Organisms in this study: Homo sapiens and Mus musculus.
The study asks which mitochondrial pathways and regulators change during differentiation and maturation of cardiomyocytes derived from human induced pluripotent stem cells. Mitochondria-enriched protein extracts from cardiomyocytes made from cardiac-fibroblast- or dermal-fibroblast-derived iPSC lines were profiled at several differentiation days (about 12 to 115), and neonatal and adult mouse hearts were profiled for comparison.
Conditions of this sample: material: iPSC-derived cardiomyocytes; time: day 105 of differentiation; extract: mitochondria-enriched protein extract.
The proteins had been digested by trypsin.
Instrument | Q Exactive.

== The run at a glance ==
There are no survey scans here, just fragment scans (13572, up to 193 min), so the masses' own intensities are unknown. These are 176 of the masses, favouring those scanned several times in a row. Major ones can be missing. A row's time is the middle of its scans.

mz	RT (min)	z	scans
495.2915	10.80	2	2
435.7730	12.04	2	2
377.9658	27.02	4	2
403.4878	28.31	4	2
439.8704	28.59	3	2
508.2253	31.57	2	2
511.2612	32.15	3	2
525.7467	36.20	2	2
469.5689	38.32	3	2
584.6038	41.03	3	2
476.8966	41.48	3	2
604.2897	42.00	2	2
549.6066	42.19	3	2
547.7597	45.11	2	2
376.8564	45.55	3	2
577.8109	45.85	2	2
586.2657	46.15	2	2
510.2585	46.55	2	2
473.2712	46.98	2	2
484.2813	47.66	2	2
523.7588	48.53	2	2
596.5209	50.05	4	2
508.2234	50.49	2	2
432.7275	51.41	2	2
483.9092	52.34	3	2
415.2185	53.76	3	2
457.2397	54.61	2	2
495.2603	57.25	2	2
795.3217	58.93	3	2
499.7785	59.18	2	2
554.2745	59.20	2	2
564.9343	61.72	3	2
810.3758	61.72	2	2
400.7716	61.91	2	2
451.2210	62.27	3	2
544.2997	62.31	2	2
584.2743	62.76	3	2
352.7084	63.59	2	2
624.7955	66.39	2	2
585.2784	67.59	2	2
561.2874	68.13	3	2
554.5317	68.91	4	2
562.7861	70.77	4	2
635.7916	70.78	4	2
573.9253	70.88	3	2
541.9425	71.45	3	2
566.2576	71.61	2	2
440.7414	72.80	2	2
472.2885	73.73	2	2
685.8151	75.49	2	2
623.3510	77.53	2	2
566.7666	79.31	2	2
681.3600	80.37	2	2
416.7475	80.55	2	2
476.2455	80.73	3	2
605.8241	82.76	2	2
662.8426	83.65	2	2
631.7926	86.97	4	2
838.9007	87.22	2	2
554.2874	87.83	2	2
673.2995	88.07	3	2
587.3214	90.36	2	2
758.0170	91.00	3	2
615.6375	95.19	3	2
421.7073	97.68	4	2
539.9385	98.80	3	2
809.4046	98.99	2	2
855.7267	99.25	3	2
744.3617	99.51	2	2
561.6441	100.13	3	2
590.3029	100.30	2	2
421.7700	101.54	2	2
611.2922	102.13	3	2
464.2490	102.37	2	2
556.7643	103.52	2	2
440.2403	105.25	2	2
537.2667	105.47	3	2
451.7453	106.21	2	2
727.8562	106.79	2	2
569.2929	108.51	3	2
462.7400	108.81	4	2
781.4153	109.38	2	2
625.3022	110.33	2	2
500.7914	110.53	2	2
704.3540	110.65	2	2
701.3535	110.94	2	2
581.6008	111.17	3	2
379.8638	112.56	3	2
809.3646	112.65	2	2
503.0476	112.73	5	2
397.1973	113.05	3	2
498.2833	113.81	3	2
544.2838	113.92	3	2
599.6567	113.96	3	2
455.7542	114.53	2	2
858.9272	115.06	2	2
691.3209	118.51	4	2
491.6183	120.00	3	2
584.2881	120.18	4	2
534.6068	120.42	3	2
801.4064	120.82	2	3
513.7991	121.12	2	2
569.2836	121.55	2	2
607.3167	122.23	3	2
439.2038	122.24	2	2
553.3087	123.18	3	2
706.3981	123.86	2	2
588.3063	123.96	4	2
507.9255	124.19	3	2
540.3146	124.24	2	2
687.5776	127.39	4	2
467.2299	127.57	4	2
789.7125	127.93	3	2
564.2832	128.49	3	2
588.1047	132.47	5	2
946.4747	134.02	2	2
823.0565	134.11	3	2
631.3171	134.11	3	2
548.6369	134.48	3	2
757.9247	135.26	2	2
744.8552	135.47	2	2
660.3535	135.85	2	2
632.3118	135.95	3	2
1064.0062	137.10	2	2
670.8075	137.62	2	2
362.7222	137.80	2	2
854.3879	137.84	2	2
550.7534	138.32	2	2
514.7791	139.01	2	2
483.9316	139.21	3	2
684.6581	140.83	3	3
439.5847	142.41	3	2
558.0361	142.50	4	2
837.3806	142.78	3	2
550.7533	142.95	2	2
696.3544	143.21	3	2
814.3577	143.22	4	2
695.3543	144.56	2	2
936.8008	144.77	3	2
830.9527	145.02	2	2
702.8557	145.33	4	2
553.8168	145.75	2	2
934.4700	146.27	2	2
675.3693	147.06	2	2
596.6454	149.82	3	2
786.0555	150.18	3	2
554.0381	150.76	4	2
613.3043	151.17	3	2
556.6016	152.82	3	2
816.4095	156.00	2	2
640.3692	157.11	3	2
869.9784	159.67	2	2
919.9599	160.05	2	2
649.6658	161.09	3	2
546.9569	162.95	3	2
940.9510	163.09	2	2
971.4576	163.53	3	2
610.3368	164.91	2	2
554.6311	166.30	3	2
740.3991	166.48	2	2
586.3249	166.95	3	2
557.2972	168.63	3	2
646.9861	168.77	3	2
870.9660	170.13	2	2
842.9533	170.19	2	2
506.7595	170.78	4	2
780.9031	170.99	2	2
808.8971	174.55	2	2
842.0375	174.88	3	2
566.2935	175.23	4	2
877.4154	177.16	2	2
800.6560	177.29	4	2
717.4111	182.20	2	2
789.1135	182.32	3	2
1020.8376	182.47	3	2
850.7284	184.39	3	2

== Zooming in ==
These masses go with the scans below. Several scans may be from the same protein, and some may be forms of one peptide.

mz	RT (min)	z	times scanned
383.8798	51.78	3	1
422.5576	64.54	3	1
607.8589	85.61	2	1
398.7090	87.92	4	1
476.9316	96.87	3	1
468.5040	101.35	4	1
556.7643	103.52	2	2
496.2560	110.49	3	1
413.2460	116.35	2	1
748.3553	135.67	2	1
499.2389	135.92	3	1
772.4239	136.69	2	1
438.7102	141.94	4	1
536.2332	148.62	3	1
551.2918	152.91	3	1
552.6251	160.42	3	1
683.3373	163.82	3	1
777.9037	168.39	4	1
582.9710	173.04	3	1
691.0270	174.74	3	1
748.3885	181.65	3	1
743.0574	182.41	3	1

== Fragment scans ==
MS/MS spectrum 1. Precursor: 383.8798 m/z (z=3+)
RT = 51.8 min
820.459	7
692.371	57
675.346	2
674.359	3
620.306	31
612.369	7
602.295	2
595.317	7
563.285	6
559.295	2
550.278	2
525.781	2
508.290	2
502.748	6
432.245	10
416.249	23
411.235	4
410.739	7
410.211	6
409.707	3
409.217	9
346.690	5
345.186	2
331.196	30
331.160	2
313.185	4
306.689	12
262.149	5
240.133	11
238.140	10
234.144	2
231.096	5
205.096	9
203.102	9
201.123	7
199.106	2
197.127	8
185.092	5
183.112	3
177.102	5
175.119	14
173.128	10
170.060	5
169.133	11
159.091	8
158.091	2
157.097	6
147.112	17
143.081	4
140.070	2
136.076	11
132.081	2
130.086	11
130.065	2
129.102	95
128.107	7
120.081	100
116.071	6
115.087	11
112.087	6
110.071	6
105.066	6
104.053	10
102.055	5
Candidate: VTEKPSVFSR
Confidence in the match: 99%
Could also be: none
Source protein: Obscurin (OBSCN, Q5VST9)
Marked peaks: 120.081 [immonium F], 692.371 [y6], 175.119 [y1], 173.128 [a2], 409.217 [y3], 410.739 [y7^2], 595.317 [y5], 820.459 [y7], 201.123 [b2], 112.087 [immonium R-NH3], 102.055 [immonium E], 262.149 [y2], 346.690 [y6^2], 313.185 [int KPS], 183.112 [b2-H2O], 674.359 [y6-H2O], 508.290 [y4], 525.781 [y9^2], 158.091 [y1-NH3], 675.346 [y6-NH3]

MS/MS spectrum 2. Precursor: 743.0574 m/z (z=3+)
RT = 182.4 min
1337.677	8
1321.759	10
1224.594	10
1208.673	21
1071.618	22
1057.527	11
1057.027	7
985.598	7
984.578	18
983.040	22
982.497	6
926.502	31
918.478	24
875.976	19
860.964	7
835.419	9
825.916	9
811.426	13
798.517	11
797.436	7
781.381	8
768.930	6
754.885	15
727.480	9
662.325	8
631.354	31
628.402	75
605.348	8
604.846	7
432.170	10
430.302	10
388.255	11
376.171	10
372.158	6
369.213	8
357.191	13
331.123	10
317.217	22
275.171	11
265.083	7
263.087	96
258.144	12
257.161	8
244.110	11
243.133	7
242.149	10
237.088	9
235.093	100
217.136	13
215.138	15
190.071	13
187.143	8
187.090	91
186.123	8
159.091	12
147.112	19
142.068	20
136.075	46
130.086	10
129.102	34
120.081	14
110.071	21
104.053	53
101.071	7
Candidate: MMITSQDVLHSWAVPTLGLK
Confidence in the match: 99%
Could also be: none
Source protein: Cytochrome c oxidase subunit 2 (MT-CO2, P00403)
Marked peaks: 235.093 [a2], 263.087 [b2], 628.402 [y6], 104.053 [immonium M], 129.102 [y1-H2O], 926.502 [y17^2], 317.217 [y3], 1071.618 [y10], 983.040 [y18^2], 110.071 [immonium H], 1208.673 [y11], 147.112 [y1], 875.976 [y16^2], 984.578 [y9], 215.138 [int IT], 357.191 [int WAV], 159.091 [immonium W], 432.170 [int TSQD], 1321.759 [y12], 376.171 [b3], 430.302 [y4], 331.123 [int SQD], 130.086 [y1-NH3], 369.213 [int AVPT], 605.348 [y11^2 iso1], 187.143 [int IT-CO], 604.846 [y11^2], 101.071 [immonium Q]

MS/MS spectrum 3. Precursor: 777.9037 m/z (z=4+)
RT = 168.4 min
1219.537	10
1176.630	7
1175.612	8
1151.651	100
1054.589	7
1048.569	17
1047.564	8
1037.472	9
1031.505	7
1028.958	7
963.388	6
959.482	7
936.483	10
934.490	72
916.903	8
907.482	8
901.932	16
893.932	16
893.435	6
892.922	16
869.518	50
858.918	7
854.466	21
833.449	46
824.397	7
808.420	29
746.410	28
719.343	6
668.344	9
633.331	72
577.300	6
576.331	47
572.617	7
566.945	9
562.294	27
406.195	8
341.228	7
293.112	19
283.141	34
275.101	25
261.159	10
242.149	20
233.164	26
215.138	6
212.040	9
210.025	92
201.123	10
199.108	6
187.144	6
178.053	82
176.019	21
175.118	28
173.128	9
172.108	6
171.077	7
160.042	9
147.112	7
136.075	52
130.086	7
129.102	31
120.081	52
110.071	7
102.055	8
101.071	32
Candidate: LDKFAAEHTIFASNTSSLQITSIANATTR
Confidence in the match: 90%
Could also be: none
Source protein: Hydroxyacyl-coenzyme A dehydrogenase, mitochondrial (HADH, Q16836)
Marked peaks: 934.490 [y9], 633.331 [y6], 120.081 [immonium F], 833.449 [y8], 101.071 [immonium Q], 746.410 [y7], 175.118 [y1], 562.294 [y5], 1048.569 [y20^2], 901.932 [b17-H2O^2], 201.123 [a2], 1047.564 [y10], 102.055 [immonium E], 1031.505 [b19^2], 858.918 [b16-NH3^2], 110.071 [immonium H]

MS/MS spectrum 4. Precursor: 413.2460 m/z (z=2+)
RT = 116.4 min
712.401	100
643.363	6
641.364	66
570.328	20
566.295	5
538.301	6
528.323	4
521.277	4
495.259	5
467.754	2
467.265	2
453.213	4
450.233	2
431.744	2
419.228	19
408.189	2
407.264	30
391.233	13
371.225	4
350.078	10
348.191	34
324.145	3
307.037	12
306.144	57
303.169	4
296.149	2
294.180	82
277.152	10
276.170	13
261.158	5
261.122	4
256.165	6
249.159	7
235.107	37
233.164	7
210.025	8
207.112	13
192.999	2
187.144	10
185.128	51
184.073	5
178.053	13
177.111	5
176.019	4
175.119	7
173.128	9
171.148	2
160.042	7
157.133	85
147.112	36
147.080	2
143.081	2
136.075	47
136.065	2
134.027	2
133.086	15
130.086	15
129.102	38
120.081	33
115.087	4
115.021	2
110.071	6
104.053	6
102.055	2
Candidate: IAAYLFK
Confidence in the match: 99%
Could also be: none
Source protein: Clathrin heavy chain 1 (CLTC, Q00610)
Marked peaks: 712.401 [y6], 157.133 [a2], 294.180 [y2], 641.364 [y5], 306.144 [int AAY], 185.128 [b2], 136.075 [immonium Y], 129.102 [y1-H2O], 235.107 [int AY], 147.112 [y1], 348.191 [y6-NH3^2], 120.081 [immonium F], 407.264 [y3], 570.328 [y4], 419.228 [b4], 130.086 [y1-NH3], 207.112 [int AY-CO], 391.233 [a4], 276.170 [y2-H2O], 277.152 [y2-NH3], 233.164 [int LF-CO], 256.165 [b3], 261.158 [int LF], 495.259 [int AYLF], 115.087 [int AA-CO], 143.081 [int AA]

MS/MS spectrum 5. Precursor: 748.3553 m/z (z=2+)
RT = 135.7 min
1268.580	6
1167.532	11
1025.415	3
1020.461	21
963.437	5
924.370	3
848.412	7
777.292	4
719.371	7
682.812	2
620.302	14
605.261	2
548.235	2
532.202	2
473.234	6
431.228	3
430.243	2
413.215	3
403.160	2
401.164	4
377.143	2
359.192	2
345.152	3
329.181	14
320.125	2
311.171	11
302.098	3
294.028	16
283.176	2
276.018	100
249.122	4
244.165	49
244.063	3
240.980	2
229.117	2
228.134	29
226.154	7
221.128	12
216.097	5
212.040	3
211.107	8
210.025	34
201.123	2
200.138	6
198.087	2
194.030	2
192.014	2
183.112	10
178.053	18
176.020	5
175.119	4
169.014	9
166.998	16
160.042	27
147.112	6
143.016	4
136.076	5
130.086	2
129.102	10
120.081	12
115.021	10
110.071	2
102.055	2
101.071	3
Candidate: LNTFGDEVFNDPK
Confidence in the match: 99%
Could also be: none
Source protein: Laminin subunit gamma-1 (LAMC1, P11047)
Marked peaks: 244.165 [y2], 228.134 [b2], 1020.461 [y9], 620.302 [y5], 329.181 [b3], 120.081 [immonium F], 311.171 [b3-H2O], 1167.532 [y10], 129.102 [y1-H2O], 211.107 [b2-NH3], 719.371 [y6], 848.412 [y7], 226.154 [y2-H2O], 147.112 [y1], 200.138 [a2], 1268.580 [y11], 473.234 [y4], 963.437 [y8], 401.164 [int GDEV], 302.098 [int GDE], 359.192 [y3], 682.812 [y12-H2O^2], 320.125 [int FGD], 377.143 [int FND], 102.055 [immonium E], 130.086 [y1-NH3]

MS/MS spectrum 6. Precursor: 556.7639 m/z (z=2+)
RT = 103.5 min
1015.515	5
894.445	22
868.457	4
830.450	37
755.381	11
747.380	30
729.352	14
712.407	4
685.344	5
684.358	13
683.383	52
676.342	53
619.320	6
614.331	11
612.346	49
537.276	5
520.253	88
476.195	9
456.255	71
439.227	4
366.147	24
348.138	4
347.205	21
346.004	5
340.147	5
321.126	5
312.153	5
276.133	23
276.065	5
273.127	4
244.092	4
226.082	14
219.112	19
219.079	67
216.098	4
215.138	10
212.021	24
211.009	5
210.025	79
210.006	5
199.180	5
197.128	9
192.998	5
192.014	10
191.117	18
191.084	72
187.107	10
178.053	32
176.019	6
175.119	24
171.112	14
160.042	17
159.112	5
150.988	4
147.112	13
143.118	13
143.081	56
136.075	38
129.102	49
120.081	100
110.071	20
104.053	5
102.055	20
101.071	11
Candidate: SMFAGVPTM(ox)R
Confidence in the match: 99%
Could also be: none
Source protein: Surfeit locus protein 4 (SURF4, O15260)
Marked peaks: 120.081 [immonium F], 520.253 [y4], 191.084 [a2], 456.255 [y4-CH4SO], 219.079 [b2], 676.342 [y6], 683.383 [y7-CH4SO], 612.346 [y6-CH4SO], 830.450 [y8-CH4SO], 747.380 [y7], 366.147 [b3], 175.119 [y1], 276.133 [int FAG], 894.445 [y8], 476.195 [b5-H2O], 619.320 [y5], 104.053 [immonium M], 348.138 [b3-H2O]

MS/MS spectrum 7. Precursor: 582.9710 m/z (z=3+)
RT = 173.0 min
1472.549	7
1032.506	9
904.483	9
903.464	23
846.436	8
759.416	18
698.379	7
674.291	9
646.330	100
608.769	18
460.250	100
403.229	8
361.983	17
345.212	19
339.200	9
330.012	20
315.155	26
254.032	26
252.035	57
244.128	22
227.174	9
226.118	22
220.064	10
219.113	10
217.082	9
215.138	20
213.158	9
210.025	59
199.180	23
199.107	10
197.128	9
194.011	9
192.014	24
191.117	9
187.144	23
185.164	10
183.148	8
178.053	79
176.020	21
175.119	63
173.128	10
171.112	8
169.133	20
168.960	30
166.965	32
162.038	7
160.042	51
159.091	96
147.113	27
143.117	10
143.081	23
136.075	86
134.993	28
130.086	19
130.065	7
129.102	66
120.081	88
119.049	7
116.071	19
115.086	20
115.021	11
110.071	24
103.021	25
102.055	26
Candidate: AATIVATSEGSLWGLDR
Confidence in the match: 99%
Could also be: none
Source protein: cAMP-dependent protein kinase type II-alpha regulatory subunit (PRKAR2A, P13861)
Marked peaks: 646.330 [y5], 460.250 [y4], 159.091 [immonium W], 175.119 [y1], 102.055 [immonium E], 315.155 [y5-NH3^2], 903.464 [y8], 143.081 [b2], 226.118 [b3-H2O], 244.128 [b3], 115.086 [a2], 759.416 [y6], 339.200 [b4-H2O], 1032.506 [y9], 403.229 [y3], 846.436 [y7]

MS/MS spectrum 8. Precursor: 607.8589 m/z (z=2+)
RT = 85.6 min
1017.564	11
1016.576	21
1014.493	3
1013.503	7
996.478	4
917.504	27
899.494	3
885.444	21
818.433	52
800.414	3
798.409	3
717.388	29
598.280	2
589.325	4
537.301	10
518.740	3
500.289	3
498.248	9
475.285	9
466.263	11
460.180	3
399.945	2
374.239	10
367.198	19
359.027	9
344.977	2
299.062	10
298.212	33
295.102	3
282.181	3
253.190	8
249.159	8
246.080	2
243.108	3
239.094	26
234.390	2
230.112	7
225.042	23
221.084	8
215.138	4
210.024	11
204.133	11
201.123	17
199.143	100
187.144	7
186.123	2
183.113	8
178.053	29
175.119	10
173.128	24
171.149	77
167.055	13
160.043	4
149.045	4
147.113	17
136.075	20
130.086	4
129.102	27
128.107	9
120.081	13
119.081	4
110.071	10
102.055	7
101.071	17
Candidate: VVVVTGANTGIGK
Confidence in the match: 99%
Could also be: none
Source protein: Retinol dehydrogenase 11 (RDH11, Q8TC12)
Marked peaks: 199.143 [b2], 171.149 [a2], 818.433 [y9], 298.212 [b3], 717.388 [y8], 129.102 [y1-H2O], 917.504 [y10], 1016.576 [y11], 147.113 [y1], 204.133 [y2], 374.239 [y4], 475.285 [y5], 230.112 [int TGA], 589.325 [y6], 130.086 [y1-NH3], 243.108 [int GAN], 899.494 [y10-H2O], 186.123 [y2-H2O]
Further peaks fit a co-eluting peptide: VTQSNFAVGYK [z=2] - 201.123 [b2], 367.198 [y3], 466.263 [y4], 537.301 [y5], 798.409 [y7], 885.444 [y8], 1013.503 [y9]

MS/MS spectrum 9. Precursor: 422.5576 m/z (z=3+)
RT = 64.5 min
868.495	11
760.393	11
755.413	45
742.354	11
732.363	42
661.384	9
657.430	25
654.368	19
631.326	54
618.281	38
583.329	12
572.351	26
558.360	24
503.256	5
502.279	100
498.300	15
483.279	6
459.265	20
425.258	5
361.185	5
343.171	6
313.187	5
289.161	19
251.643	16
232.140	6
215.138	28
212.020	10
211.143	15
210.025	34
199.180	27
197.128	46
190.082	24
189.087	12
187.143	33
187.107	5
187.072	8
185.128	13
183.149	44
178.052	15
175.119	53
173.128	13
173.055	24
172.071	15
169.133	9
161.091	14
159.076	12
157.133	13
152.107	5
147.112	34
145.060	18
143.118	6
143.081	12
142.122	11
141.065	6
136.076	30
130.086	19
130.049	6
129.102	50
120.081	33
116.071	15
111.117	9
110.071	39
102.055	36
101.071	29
Candidate: DGQPLTASAHIR
Confidence in the match: 99%
Could also be: none
Source protein: Obscurin (OBSCN, Q5VST9)
Marked peaks: 175.119 [y1], 755.413 [y7], 110.071 [immonium H], 101.071 [immonium Q], 173.055 [b2], 654.368 [y6], 145.060 [a2], 583.329 [y5], 868.495 [y8], 483.279 [y9^2], 425.258 [y3]

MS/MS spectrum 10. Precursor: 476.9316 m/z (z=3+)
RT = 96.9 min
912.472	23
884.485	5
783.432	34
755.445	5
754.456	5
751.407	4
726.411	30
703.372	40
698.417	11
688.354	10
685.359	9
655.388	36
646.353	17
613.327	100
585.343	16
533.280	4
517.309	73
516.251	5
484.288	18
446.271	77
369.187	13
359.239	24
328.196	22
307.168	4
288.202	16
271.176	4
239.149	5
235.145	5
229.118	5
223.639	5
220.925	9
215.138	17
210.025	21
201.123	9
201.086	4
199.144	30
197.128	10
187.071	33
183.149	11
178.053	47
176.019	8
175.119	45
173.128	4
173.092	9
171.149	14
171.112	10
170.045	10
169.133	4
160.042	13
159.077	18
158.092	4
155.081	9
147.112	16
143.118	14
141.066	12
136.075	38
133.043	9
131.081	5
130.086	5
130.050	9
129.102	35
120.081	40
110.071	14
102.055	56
Candidate: VRVEELGEASALR
Confidence in the match: 99%
Could also be: none
Source protein: Obscurin (OBSCN, Q5VST9)
Marked peaks: 613.327 [b5], 446.271 [y4], 517.309 [y5], 102.055 [immonium E], 175.119 [y1], 120.081 [b2-NH3^2], 703.372 [y7], 783.432 [b7], 187.071 [int GE], 726.411 [b6], 359.239 [y3], 912.472 [b8], 484.288 [b4], 159.077 [int AS], 646.353 [y6], 288.202 [y2], 143.118 [int LG-CO], 141.066 [int AS-H2O], 698.417 [a6], 171.112 [int LG], 685.359 [y7-H2O], 173.092 [int EA-CO], 201.123 [int VE-CO], 131.081 [int AS-CO], 229.118 [int VE], 239.149 [b2-NH3], 223.639 [y4^2], 884.485 [a8], 271.176 [y2-NH3], 158.092 [y1-NH3], 307.168 [b5^2], 201.086 [int EA]

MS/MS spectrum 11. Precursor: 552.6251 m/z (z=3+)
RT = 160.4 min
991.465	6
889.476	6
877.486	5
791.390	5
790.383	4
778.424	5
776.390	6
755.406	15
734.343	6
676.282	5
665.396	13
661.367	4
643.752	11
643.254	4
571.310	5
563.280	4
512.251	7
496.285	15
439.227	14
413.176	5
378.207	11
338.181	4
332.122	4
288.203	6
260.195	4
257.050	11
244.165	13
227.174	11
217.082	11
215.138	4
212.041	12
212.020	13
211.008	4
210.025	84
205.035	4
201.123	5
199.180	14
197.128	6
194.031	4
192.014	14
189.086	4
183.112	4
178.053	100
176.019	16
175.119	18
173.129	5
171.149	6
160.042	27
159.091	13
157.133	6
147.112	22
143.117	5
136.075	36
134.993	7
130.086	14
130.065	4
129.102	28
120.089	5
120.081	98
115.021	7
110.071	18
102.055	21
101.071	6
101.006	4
Candidate: KASEFLDEALLTYR
Confidence in the match: 90%
Could also be: none
Source protein: Serine/threonine/tyrosine-interacting-like protein 2 (STYXL2, Q5VZP5)
Marked peaks: 120.081 [immonium F], 136.075 [immonium Y], 102.055 [immonium E], 175.119 [y1], 439.227 [y3], 665.396 [y5], 991.465 [b9], 791.390 [b7], 338.181 [y2], 563.280 [b5], 183.112 [b2-NH3]

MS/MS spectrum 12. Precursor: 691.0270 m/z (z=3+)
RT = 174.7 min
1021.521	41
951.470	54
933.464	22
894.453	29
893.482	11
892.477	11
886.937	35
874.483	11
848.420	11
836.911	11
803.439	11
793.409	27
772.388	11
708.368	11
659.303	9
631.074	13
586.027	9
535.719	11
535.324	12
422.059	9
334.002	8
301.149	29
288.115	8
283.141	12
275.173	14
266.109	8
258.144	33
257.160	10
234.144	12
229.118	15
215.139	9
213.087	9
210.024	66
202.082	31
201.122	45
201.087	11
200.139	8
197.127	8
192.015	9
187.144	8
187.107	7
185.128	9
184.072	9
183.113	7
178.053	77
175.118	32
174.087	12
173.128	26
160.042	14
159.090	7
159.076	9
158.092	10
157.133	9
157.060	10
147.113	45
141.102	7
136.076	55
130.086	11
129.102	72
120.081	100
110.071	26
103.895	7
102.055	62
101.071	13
Candidate: EALGHLSLAEVGTEEFLQK
Confidence in the match: 99%
Could also be: none
Source protein: Obscurin (OBSCN, Q5VST9)
Marked peaks: 120.081 [immonium F], 129.102 [y1-H2O], 102.055 [a1], 951.470 [y8], 147.113 [y1], 1021.521 [b10], 258.144 [y2-NH3], 894.453 [y7], 793.409 [y6], 110.071 [immonium H], 933.464 [y8-H2O], 275.173 [y2], 101.071 [immonium Q], 535.324 [y4], 708.368 [b7], 893.482 [b9 iso1], 130.086 [y1-NH3], 874.483 [b9-H2O], 803.439 [b8-H2O], 892.477 [b9], 201.087 [b2], 257.160 [y2-H2O]

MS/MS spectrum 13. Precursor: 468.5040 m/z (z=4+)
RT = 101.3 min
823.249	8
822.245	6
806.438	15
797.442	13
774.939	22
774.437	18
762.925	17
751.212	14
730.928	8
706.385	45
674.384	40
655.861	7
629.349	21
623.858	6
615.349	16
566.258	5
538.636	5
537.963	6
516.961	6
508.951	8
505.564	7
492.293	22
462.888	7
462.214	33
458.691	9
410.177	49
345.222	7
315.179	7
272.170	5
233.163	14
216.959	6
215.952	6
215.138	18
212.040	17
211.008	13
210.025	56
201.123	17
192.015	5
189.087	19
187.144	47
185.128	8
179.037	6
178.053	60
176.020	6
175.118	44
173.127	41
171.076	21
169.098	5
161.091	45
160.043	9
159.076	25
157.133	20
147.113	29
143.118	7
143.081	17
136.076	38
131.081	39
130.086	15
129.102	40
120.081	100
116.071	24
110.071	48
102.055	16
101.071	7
Candidate: TSASLTIRPM(ox)PAHFIGR
Confidence in the match: 99%
Could also be: none
Source protein: Obscurin (OBSCN, Q5VST9)
Marked peaks: 120.081 [immonium F], 110.071 [immonium H], 706.385 [y12^2], 161.091 [a2], 175.118 [y1], 674.384 [y12-CH4SO^2], 492.293 [y4], 774.939 [y14-CH4SO^2 iso1], 171.076 [b2-H2O], 629.349 [y5], 189.087 [b2], 774.437 [y14-CH4SO^2], 762.925 [y13^2], 806.438 [y14^2], 797.442 [y7], 730.928 [y13-CH4SO^2], 508.951 [y13^3], 655.861 [y11^2], 345.222 [y3], 315.179 [y5^2], 623.858 [y11-CH4SO^2], 537.963 [y14^3]

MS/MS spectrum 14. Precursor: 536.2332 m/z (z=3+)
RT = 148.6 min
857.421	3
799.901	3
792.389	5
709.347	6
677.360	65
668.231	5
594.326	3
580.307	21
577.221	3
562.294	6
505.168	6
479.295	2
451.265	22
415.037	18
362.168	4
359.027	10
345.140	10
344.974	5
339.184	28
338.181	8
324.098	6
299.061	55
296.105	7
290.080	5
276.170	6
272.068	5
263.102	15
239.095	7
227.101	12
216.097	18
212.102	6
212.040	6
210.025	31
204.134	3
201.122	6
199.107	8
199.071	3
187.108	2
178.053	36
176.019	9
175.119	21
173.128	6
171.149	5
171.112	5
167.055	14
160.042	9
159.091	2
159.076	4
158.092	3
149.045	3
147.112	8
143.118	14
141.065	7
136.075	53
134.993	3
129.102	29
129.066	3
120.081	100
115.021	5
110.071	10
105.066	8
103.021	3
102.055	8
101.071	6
Candidate: SQEC(cam)YFDPELYR
Confidence in the match: 99%
Could also be: none
Source protein: Laminin subunit gamma-1 (LAMC1, P11047)
Marked peaks: 120.081 [immonium F], 677.360 [y5], 136.075 [immonium Y], 339.184 [y5^2], 451.265 [y3], 580.307 [y4], 175.119 [y1], 216.097 [b2], 263.102 [int FD], 227.101 [int PE], 345.140 [b3], 102.055 [immonium E], 338.181 [y2], 199.107 [int PE-CO], 296.105 [int C(cam)Y-CO], 101.071 [immonium Q], 324.098 [int C(cam)Y], 505.168 [b4], 562.294 [y4-H2O], 290.080 [int EC(cam)], 668.231 [b5], 272.068 [int EC(cam)-H2O], 792.389 [y6], 158.092 [y1-NH3], 199.071 [b2-NH3]

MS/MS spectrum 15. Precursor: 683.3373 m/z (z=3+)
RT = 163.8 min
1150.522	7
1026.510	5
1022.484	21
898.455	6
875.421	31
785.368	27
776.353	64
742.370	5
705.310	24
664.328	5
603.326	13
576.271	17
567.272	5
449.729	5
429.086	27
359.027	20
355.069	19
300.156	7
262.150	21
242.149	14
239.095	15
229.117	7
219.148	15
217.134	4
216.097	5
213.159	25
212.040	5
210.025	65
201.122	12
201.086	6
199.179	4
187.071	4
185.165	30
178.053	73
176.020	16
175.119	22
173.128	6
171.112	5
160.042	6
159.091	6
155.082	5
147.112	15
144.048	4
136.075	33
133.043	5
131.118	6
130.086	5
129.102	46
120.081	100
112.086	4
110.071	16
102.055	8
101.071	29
Candidate: VLAEDAGEIQFVAENAESR
Confidence in the match: 99%
Could also be: none
Source protein: Obscurin (OBSCN, Q5VST9)
Marked peaks: 120.081 [immonium F], 776.353 [y7], 875.421 [y8], 185.165 [a2], 101.071 [immonium Q], 785.368 [b8], 213.159 [b2], 705.310 [y6], 175.119 [y1], 1022.484 [y9], 262.150 [y2], 576.271 [y5], 242.149 [int IQ], 102.055 [immonium E], 300.156 [int GEI], 898.455 [b9], 201.086 [int AE], 171.112 [int VA], 567.272 [y10-NH3^2], 1026.510 [b10], 112.086 [immonium R-NH3], 187.071 [int DA]

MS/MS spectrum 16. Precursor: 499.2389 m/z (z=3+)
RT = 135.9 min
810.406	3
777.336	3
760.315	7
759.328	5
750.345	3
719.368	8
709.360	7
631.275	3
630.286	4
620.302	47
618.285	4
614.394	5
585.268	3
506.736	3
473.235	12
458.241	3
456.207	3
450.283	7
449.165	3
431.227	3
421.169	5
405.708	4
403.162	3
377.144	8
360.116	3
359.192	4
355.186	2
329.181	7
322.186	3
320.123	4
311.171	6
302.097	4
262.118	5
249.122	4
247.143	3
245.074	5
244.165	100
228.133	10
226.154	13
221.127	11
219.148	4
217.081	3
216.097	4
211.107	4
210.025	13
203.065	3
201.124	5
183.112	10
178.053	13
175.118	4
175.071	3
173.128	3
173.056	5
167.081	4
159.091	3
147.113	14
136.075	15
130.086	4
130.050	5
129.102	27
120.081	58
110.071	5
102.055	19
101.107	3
Same neutral mass as scan 5, in a different charge state and at about the same time. Shared peaks include that scan's b2, b3, y1, y2, y3, y4, y5 and y6.
Candidate: LNTFGDEVFNDPK
Confidence in the match: 99%
Could also be: none
Source protein: Laminin subunit gamma-1 (LAMC1, P11047)
Marked peaks: 244.165 [y2], 120.081 [immonium F], 620.302 [y5], 129.102 [y1-H2O], 102.055 [immonium E], 147.113 [y1], 226.154 [y2-H2O], 473.235 [y4], 221.127 [int TF-CO], 228.133 [b2], 377.144 [int FND], 719.368 [y6], 760.315 [b7-NH3], 329.181 [b3], 311.171 [b3-H2O], 173.056 [int GD], 421.169 [int TFGD], 245.074 [int DE], 262.118 [int FN], 759.328 [b7-H2O], 130.086 [y1-NH3], 216.097 [int NT], 359.192 [y3], 302.097 [int GDE], 219.148 [int VF-CO], 249.122 [int TF], 211.107 [b2-NH3], 630.286 [b6-H2O], 320.123 [int FGD], 247.143 [int VF], 631.275 [b6-NH3], 101.107 [immonium K], 777.336 [b7], 449.165 [int FGDE], 456.207 [y4-NH3], 458.241 [b4-H2O], 217.081 [int DE-CO]

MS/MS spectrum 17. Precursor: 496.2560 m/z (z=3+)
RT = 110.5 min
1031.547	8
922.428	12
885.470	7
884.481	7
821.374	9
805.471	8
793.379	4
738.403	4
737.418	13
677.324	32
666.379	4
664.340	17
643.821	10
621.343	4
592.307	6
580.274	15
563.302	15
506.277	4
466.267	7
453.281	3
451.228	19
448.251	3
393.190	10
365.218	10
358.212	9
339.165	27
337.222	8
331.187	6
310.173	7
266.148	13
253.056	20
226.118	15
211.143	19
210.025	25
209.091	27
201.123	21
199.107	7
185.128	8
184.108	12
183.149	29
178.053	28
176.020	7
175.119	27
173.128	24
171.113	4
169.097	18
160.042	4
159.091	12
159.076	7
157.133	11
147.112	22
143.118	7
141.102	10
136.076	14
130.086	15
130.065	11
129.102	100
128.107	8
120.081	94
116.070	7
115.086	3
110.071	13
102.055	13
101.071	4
Candidate: VTPPAVTGSPEFER
Confidence in the match: 99%
Could also be: none
Source protein: Microsomal glutathione S-transferase 2 (MGST2, Q99735)
Marked peaks: 120.081 [immonium F], 677.324 [y5], 175.119 [y1], 339.165 [y5^2], 173.128 [a2], 201.123 [b2], 451.228 [y3], 226.118 [y3^2], 580.274 [y4], 102.055 [immonium E], 266.148 [int PPA], 922.428 [y8], 365.218 [int PPAV], 643.821 [y12^2], 821.374 [y7], 466.267 [b5], 666.379 [b7], 448.251 [b5-H2O]

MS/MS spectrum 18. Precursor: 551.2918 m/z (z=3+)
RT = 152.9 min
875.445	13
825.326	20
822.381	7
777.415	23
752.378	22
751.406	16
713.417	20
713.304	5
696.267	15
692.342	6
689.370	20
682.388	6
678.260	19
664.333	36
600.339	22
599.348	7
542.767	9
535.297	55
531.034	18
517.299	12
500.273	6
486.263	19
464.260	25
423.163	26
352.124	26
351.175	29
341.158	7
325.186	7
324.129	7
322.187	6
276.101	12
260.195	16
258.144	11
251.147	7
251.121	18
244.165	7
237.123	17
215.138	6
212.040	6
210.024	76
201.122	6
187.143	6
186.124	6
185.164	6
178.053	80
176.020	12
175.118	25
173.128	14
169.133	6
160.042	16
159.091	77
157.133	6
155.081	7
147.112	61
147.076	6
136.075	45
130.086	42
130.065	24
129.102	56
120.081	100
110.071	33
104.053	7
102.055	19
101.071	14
Candidate: NVHLAPGWLM(ox)QLEK
Confidence in the match: 99%
Could also be: none
Source protein: Cytoplasmic dynein 1 heavy chain 1 (DYNC1H1, Q14204)
Marked peaks: 159.091 [immonium W], 147.112 [y1], 129.102 [y1-H2O], 535.297 [b5], 130.086 [y1-NH3], 664.333 [y5], 110.071 [immonium H], 351.175 [b3], 464.260 [b4], 777.415 [y6], 713.417 [y6-CH4SO], 689.370 [b7], 102.055 [immonium E], 101.071 [immonium Q], 875.445 [b8], 517.299 [y4], 258.144 [y2-H2O], 104.053 [immonium M], 341.158 [int PGW], 500.273 [y4-NH3], 186.124 [a2], 322.187 [int HLA]

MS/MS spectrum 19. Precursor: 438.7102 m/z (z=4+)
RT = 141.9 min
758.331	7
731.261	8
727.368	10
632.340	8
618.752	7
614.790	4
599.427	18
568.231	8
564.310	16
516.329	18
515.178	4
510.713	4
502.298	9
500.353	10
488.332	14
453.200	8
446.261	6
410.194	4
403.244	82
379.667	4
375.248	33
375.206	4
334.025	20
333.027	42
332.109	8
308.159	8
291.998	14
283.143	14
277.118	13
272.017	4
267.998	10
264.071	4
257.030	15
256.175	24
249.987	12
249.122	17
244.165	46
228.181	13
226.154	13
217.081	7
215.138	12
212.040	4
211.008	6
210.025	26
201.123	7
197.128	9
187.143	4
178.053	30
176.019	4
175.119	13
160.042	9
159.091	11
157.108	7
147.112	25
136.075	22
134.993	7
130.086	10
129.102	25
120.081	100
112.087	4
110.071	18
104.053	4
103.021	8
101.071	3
Candidate: RVFITDDFHDMMPK
Confidence in the match: 99%
Could also be: none
Source protein: Endoplasmin (HSP90B1, P14625)
Marked peaks: 120.081 [b2-NH3^2], 403.244 [b3], 244.165 [y2], 375.248 [a3], 147.112 [y1], 129.102 [y1-H2O], 256.175 [b2], 516.329 [b4], 110.071 [immonium H], 488.332 [a4], 228.181 [a2], 226.154 [y2-H2O], 215.138 [int IT], 130.086 [y1-NH3], 197.128 [int IT-H2O], 568.231 [y9^2], 332.109 [int TDD], 453.200 [y7^2], 618.752 [y10^2], 217.081 [int TD], 758.331 [y6], 375.206 [y3], 614.790 [b10-H2O^2], 510.713 [y8^2], 104.053 [immonium M], 112.087 [immonium R-NH3], 379.667 [y6^2], 187.143 [int IT-CO]

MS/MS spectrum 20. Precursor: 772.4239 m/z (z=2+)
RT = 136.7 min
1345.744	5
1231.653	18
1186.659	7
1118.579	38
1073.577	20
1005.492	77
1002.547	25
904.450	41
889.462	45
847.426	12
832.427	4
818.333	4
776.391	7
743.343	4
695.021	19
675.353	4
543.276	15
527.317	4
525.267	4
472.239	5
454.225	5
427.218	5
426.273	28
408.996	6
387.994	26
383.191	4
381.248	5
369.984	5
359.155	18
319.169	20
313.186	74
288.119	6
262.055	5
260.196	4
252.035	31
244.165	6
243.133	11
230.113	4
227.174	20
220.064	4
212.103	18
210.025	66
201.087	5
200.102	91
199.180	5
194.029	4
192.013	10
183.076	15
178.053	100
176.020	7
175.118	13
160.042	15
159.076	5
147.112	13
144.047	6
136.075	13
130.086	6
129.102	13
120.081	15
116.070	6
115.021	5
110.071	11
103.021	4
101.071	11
Candidate: AQLLITGATLQDSGR
Confidence in the match: 99%
Could also be: none
Source protein: Obscurin (OBSCN, Q5VST9)
Marked peaks: 200.102 [b2], 1005.492 [y10], 313.186 [b3], 904.450 [y9], 1118.579 [y11], 426.273 [b4], 319.169 [y3], 212.103 [int TGA-H2O], 1231.653 [y12], 183.076 [b2-NH3], 175.118 [y1], 847.426 [y8], 101.071 [immonium Q], 776.391 [y7], 675.353 [y6], 230.113 [int TGA]

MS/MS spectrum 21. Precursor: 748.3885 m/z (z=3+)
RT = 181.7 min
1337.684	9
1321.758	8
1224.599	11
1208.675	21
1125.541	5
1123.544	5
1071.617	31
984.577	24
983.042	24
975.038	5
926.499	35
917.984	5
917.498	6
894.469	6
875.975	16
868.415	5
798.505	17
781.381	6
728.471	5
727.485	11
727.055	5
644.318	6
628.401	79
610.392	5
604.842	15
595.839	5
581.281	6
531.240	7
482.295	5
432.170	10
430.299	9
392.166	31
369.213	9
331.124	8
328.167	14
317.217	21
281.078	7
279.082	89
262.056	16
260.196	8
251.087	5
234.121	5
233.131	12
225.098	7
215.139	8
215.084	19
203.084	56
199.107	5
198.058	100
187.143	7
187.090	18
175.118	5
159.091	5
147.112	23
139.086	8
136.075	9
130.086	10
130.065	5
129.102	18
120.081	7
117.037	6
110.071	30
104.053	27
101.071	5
Against scan 2, the neutral mass is about 15.99 Da heavier. Shared peaks include scan 2's y9, y10, y11, y11^2, y12, y16^2, y17^2 and y18^2. Shifted by that mass: that scan's b2 to 279.082, b3 to 392.166.
Candidate: MM(ox)ITSQDVLHSWAVPTLGLK
Confidence in the match: 85%
Could also be: M(ox)MITSQDVLHSWAVPTLGLK 10%
The fragments leave the site open.
Source protein: Cytochrome c oxidase subunit 2 (MT-CO2, P00403)
Marked peaks, taking the likeliest candidate: 279.082 [b2], 628.401 [y6], 926.499 [y17^2], 392.166 [b3], 1071.617 [y10], 110.071 [immonium H], 104.053 [immonium M], 984.577 [y9], 983.042 [y18^2], 147.112 [y1], 1208.675 [y11], 317.217 [y3], 215.084 [b2-CH4SO], 129.102 [y1-H2O], 798.505 [y8], 875.975 [y16^2], 604.842 [y11^2], 328.167 [b3-CH4SO], 130.086 [y1-NH3], 432.170 [int TSQD], 369.213 [int AVPT], 430.299 [y4], 215.139 [int IT], 1321.758 [y12], 331.124 [int SQD], 260.196 [y2], 225.098 [int HS], 187.143 [int IT-CO], 917.498 [y17-H2O^2], 251.087 [a2], 595.839 [y11-H2O^2], 159.091 [immonium W], 482.295 [int PTLGL], 917.984 [y17-NH3^2], 727.055 [precursor-CH4SO^3], 199.107 [int PT], 610.392 [y6-H2O], 101.071 [immonium Q]

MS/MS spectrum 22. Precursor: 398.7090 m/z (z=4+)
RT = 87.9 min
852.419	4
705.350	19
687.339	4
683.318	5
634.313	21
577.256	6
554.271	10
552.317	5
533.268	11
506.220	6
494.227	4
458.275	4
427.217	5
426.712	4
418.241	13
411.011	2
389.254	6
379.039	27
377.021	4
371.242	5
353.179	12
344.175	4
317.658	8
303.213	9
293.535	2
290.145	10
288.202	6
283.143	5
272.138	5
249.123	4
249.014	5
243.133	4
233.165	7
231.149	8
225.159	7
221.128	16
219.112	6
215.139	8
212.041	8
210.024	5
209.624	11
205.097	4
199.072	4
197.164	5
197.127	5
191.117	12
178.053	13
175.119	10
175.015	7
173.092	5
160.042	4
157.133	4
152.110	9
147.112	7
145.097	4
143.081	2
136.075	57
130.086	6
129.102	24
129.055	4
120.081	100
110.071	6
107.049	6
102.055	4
Candidate: KLFYSTFATDDRK
Confidence in the match: 99%
Could also be: none
Source protein: Enoyl-CoA hydratase, mitochondrial (ECHS1, P30084)
Marked peaks: 120.081 [immonium F], 136.075 [immonium Y], 129.102 [y1-H2O], 634.313 [y5], 705.350 [y6], 221.128 [int TF-CO], 418.241 [y3], 191.117 [int FA-CO], 353.179 [y6^2], 209.624 [y3^2], 533.268 [y4], 303.213 [y2], 152.110 [y2^2], 317.658 [y5^2], 225.159 [b2-NH3], 147.112 [y1], 389.254 [b3], 130.086 [y1-NH3], 219.112 [int FA], 552.317 [b4], 371.242 [b3-H2O], 173.092 [int AT], 852.419 [y7], 249.123 [int TF], 426.712 [y7^2], 145.097 [int AT-CO], 687.339 [y6-H2O], 344.175 [y6-H2O^2]

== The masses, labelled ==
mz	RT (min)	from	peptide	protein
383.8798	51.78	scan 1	VTEKPSVFSR	OBSCN
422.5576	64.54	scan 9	DGQPLTASAHIR	OBSCN
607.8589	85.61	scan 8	VVVVTGANTGIGK	RDH11
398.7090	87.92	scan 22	KLFYSTFATDDRK	ECHS1
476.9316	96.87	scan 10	VRVEELGEASALR	OBSCN
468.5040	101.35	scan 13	TSASLTIRPM(ox)PAHFIGR	OBSCN
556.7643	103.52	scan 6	SMFAGVPTM(ox)R	SURF4
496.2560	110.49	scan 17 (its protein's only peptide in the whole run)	VTPPAVTGSPEFER	MGST2 (rests on one peptide)
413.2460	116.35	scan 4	IAAYLFK	CLTC
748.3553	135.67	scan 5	LNTFGDEVFNDPK	LAMC1
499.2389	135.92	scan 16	LNTFGDEVFNDPK	LAMC1
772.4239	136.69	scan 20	AQLLITGATLQDSGR	OBSCN
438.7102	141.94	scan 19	RVFITDDFHDMMPK	HSP90B1
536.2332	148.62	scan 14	SQEC(cam)YFDPELYR	LAMC1
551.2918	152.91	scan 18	NVHLAPGWLM(ox)QLEK	DYNC1H1
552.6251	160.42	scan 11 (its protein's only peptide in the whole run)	KASEFLDEALLTYR	STYXL2 (rests on one peptide)
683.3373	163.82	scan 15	VLAEDAGEIQFVAENAESR	OBSCN
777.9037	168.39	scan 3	LDKFAAEHTIFASNTSSLQITSIANATTR	HADH
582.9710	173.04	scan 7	AATIVATSEGSLWGLDR	PRKAR2A
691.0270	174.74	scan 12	EALGHLSLAEVGTEEFLQK	OBSCN
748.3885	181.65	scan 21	MM(ox)ITSQDVLHSWAVPTLGLK (site uncertain)	MT-CO2
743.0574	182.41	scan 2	MMITSQDVLHSWAVPTLGLK	MT-CO2

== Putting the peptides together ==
- Scans 1, 9, 10, 12, 13, 15 and 20: 7 peptides of Obscurin (OBSCN, Q5VST9). These scans cover residues 158-170, 2262-2280, 3091-3100, 3150-3164, 3351-3367, 5297-5308 and 5520-5538 of its 7968 residues.
- Scans 5, 14 and 16: 2 peptides of Laminin subunit gamma-1 (LAMC1, P11047). These scans cover residues 256-268 and 348-359 of its 1609 residues.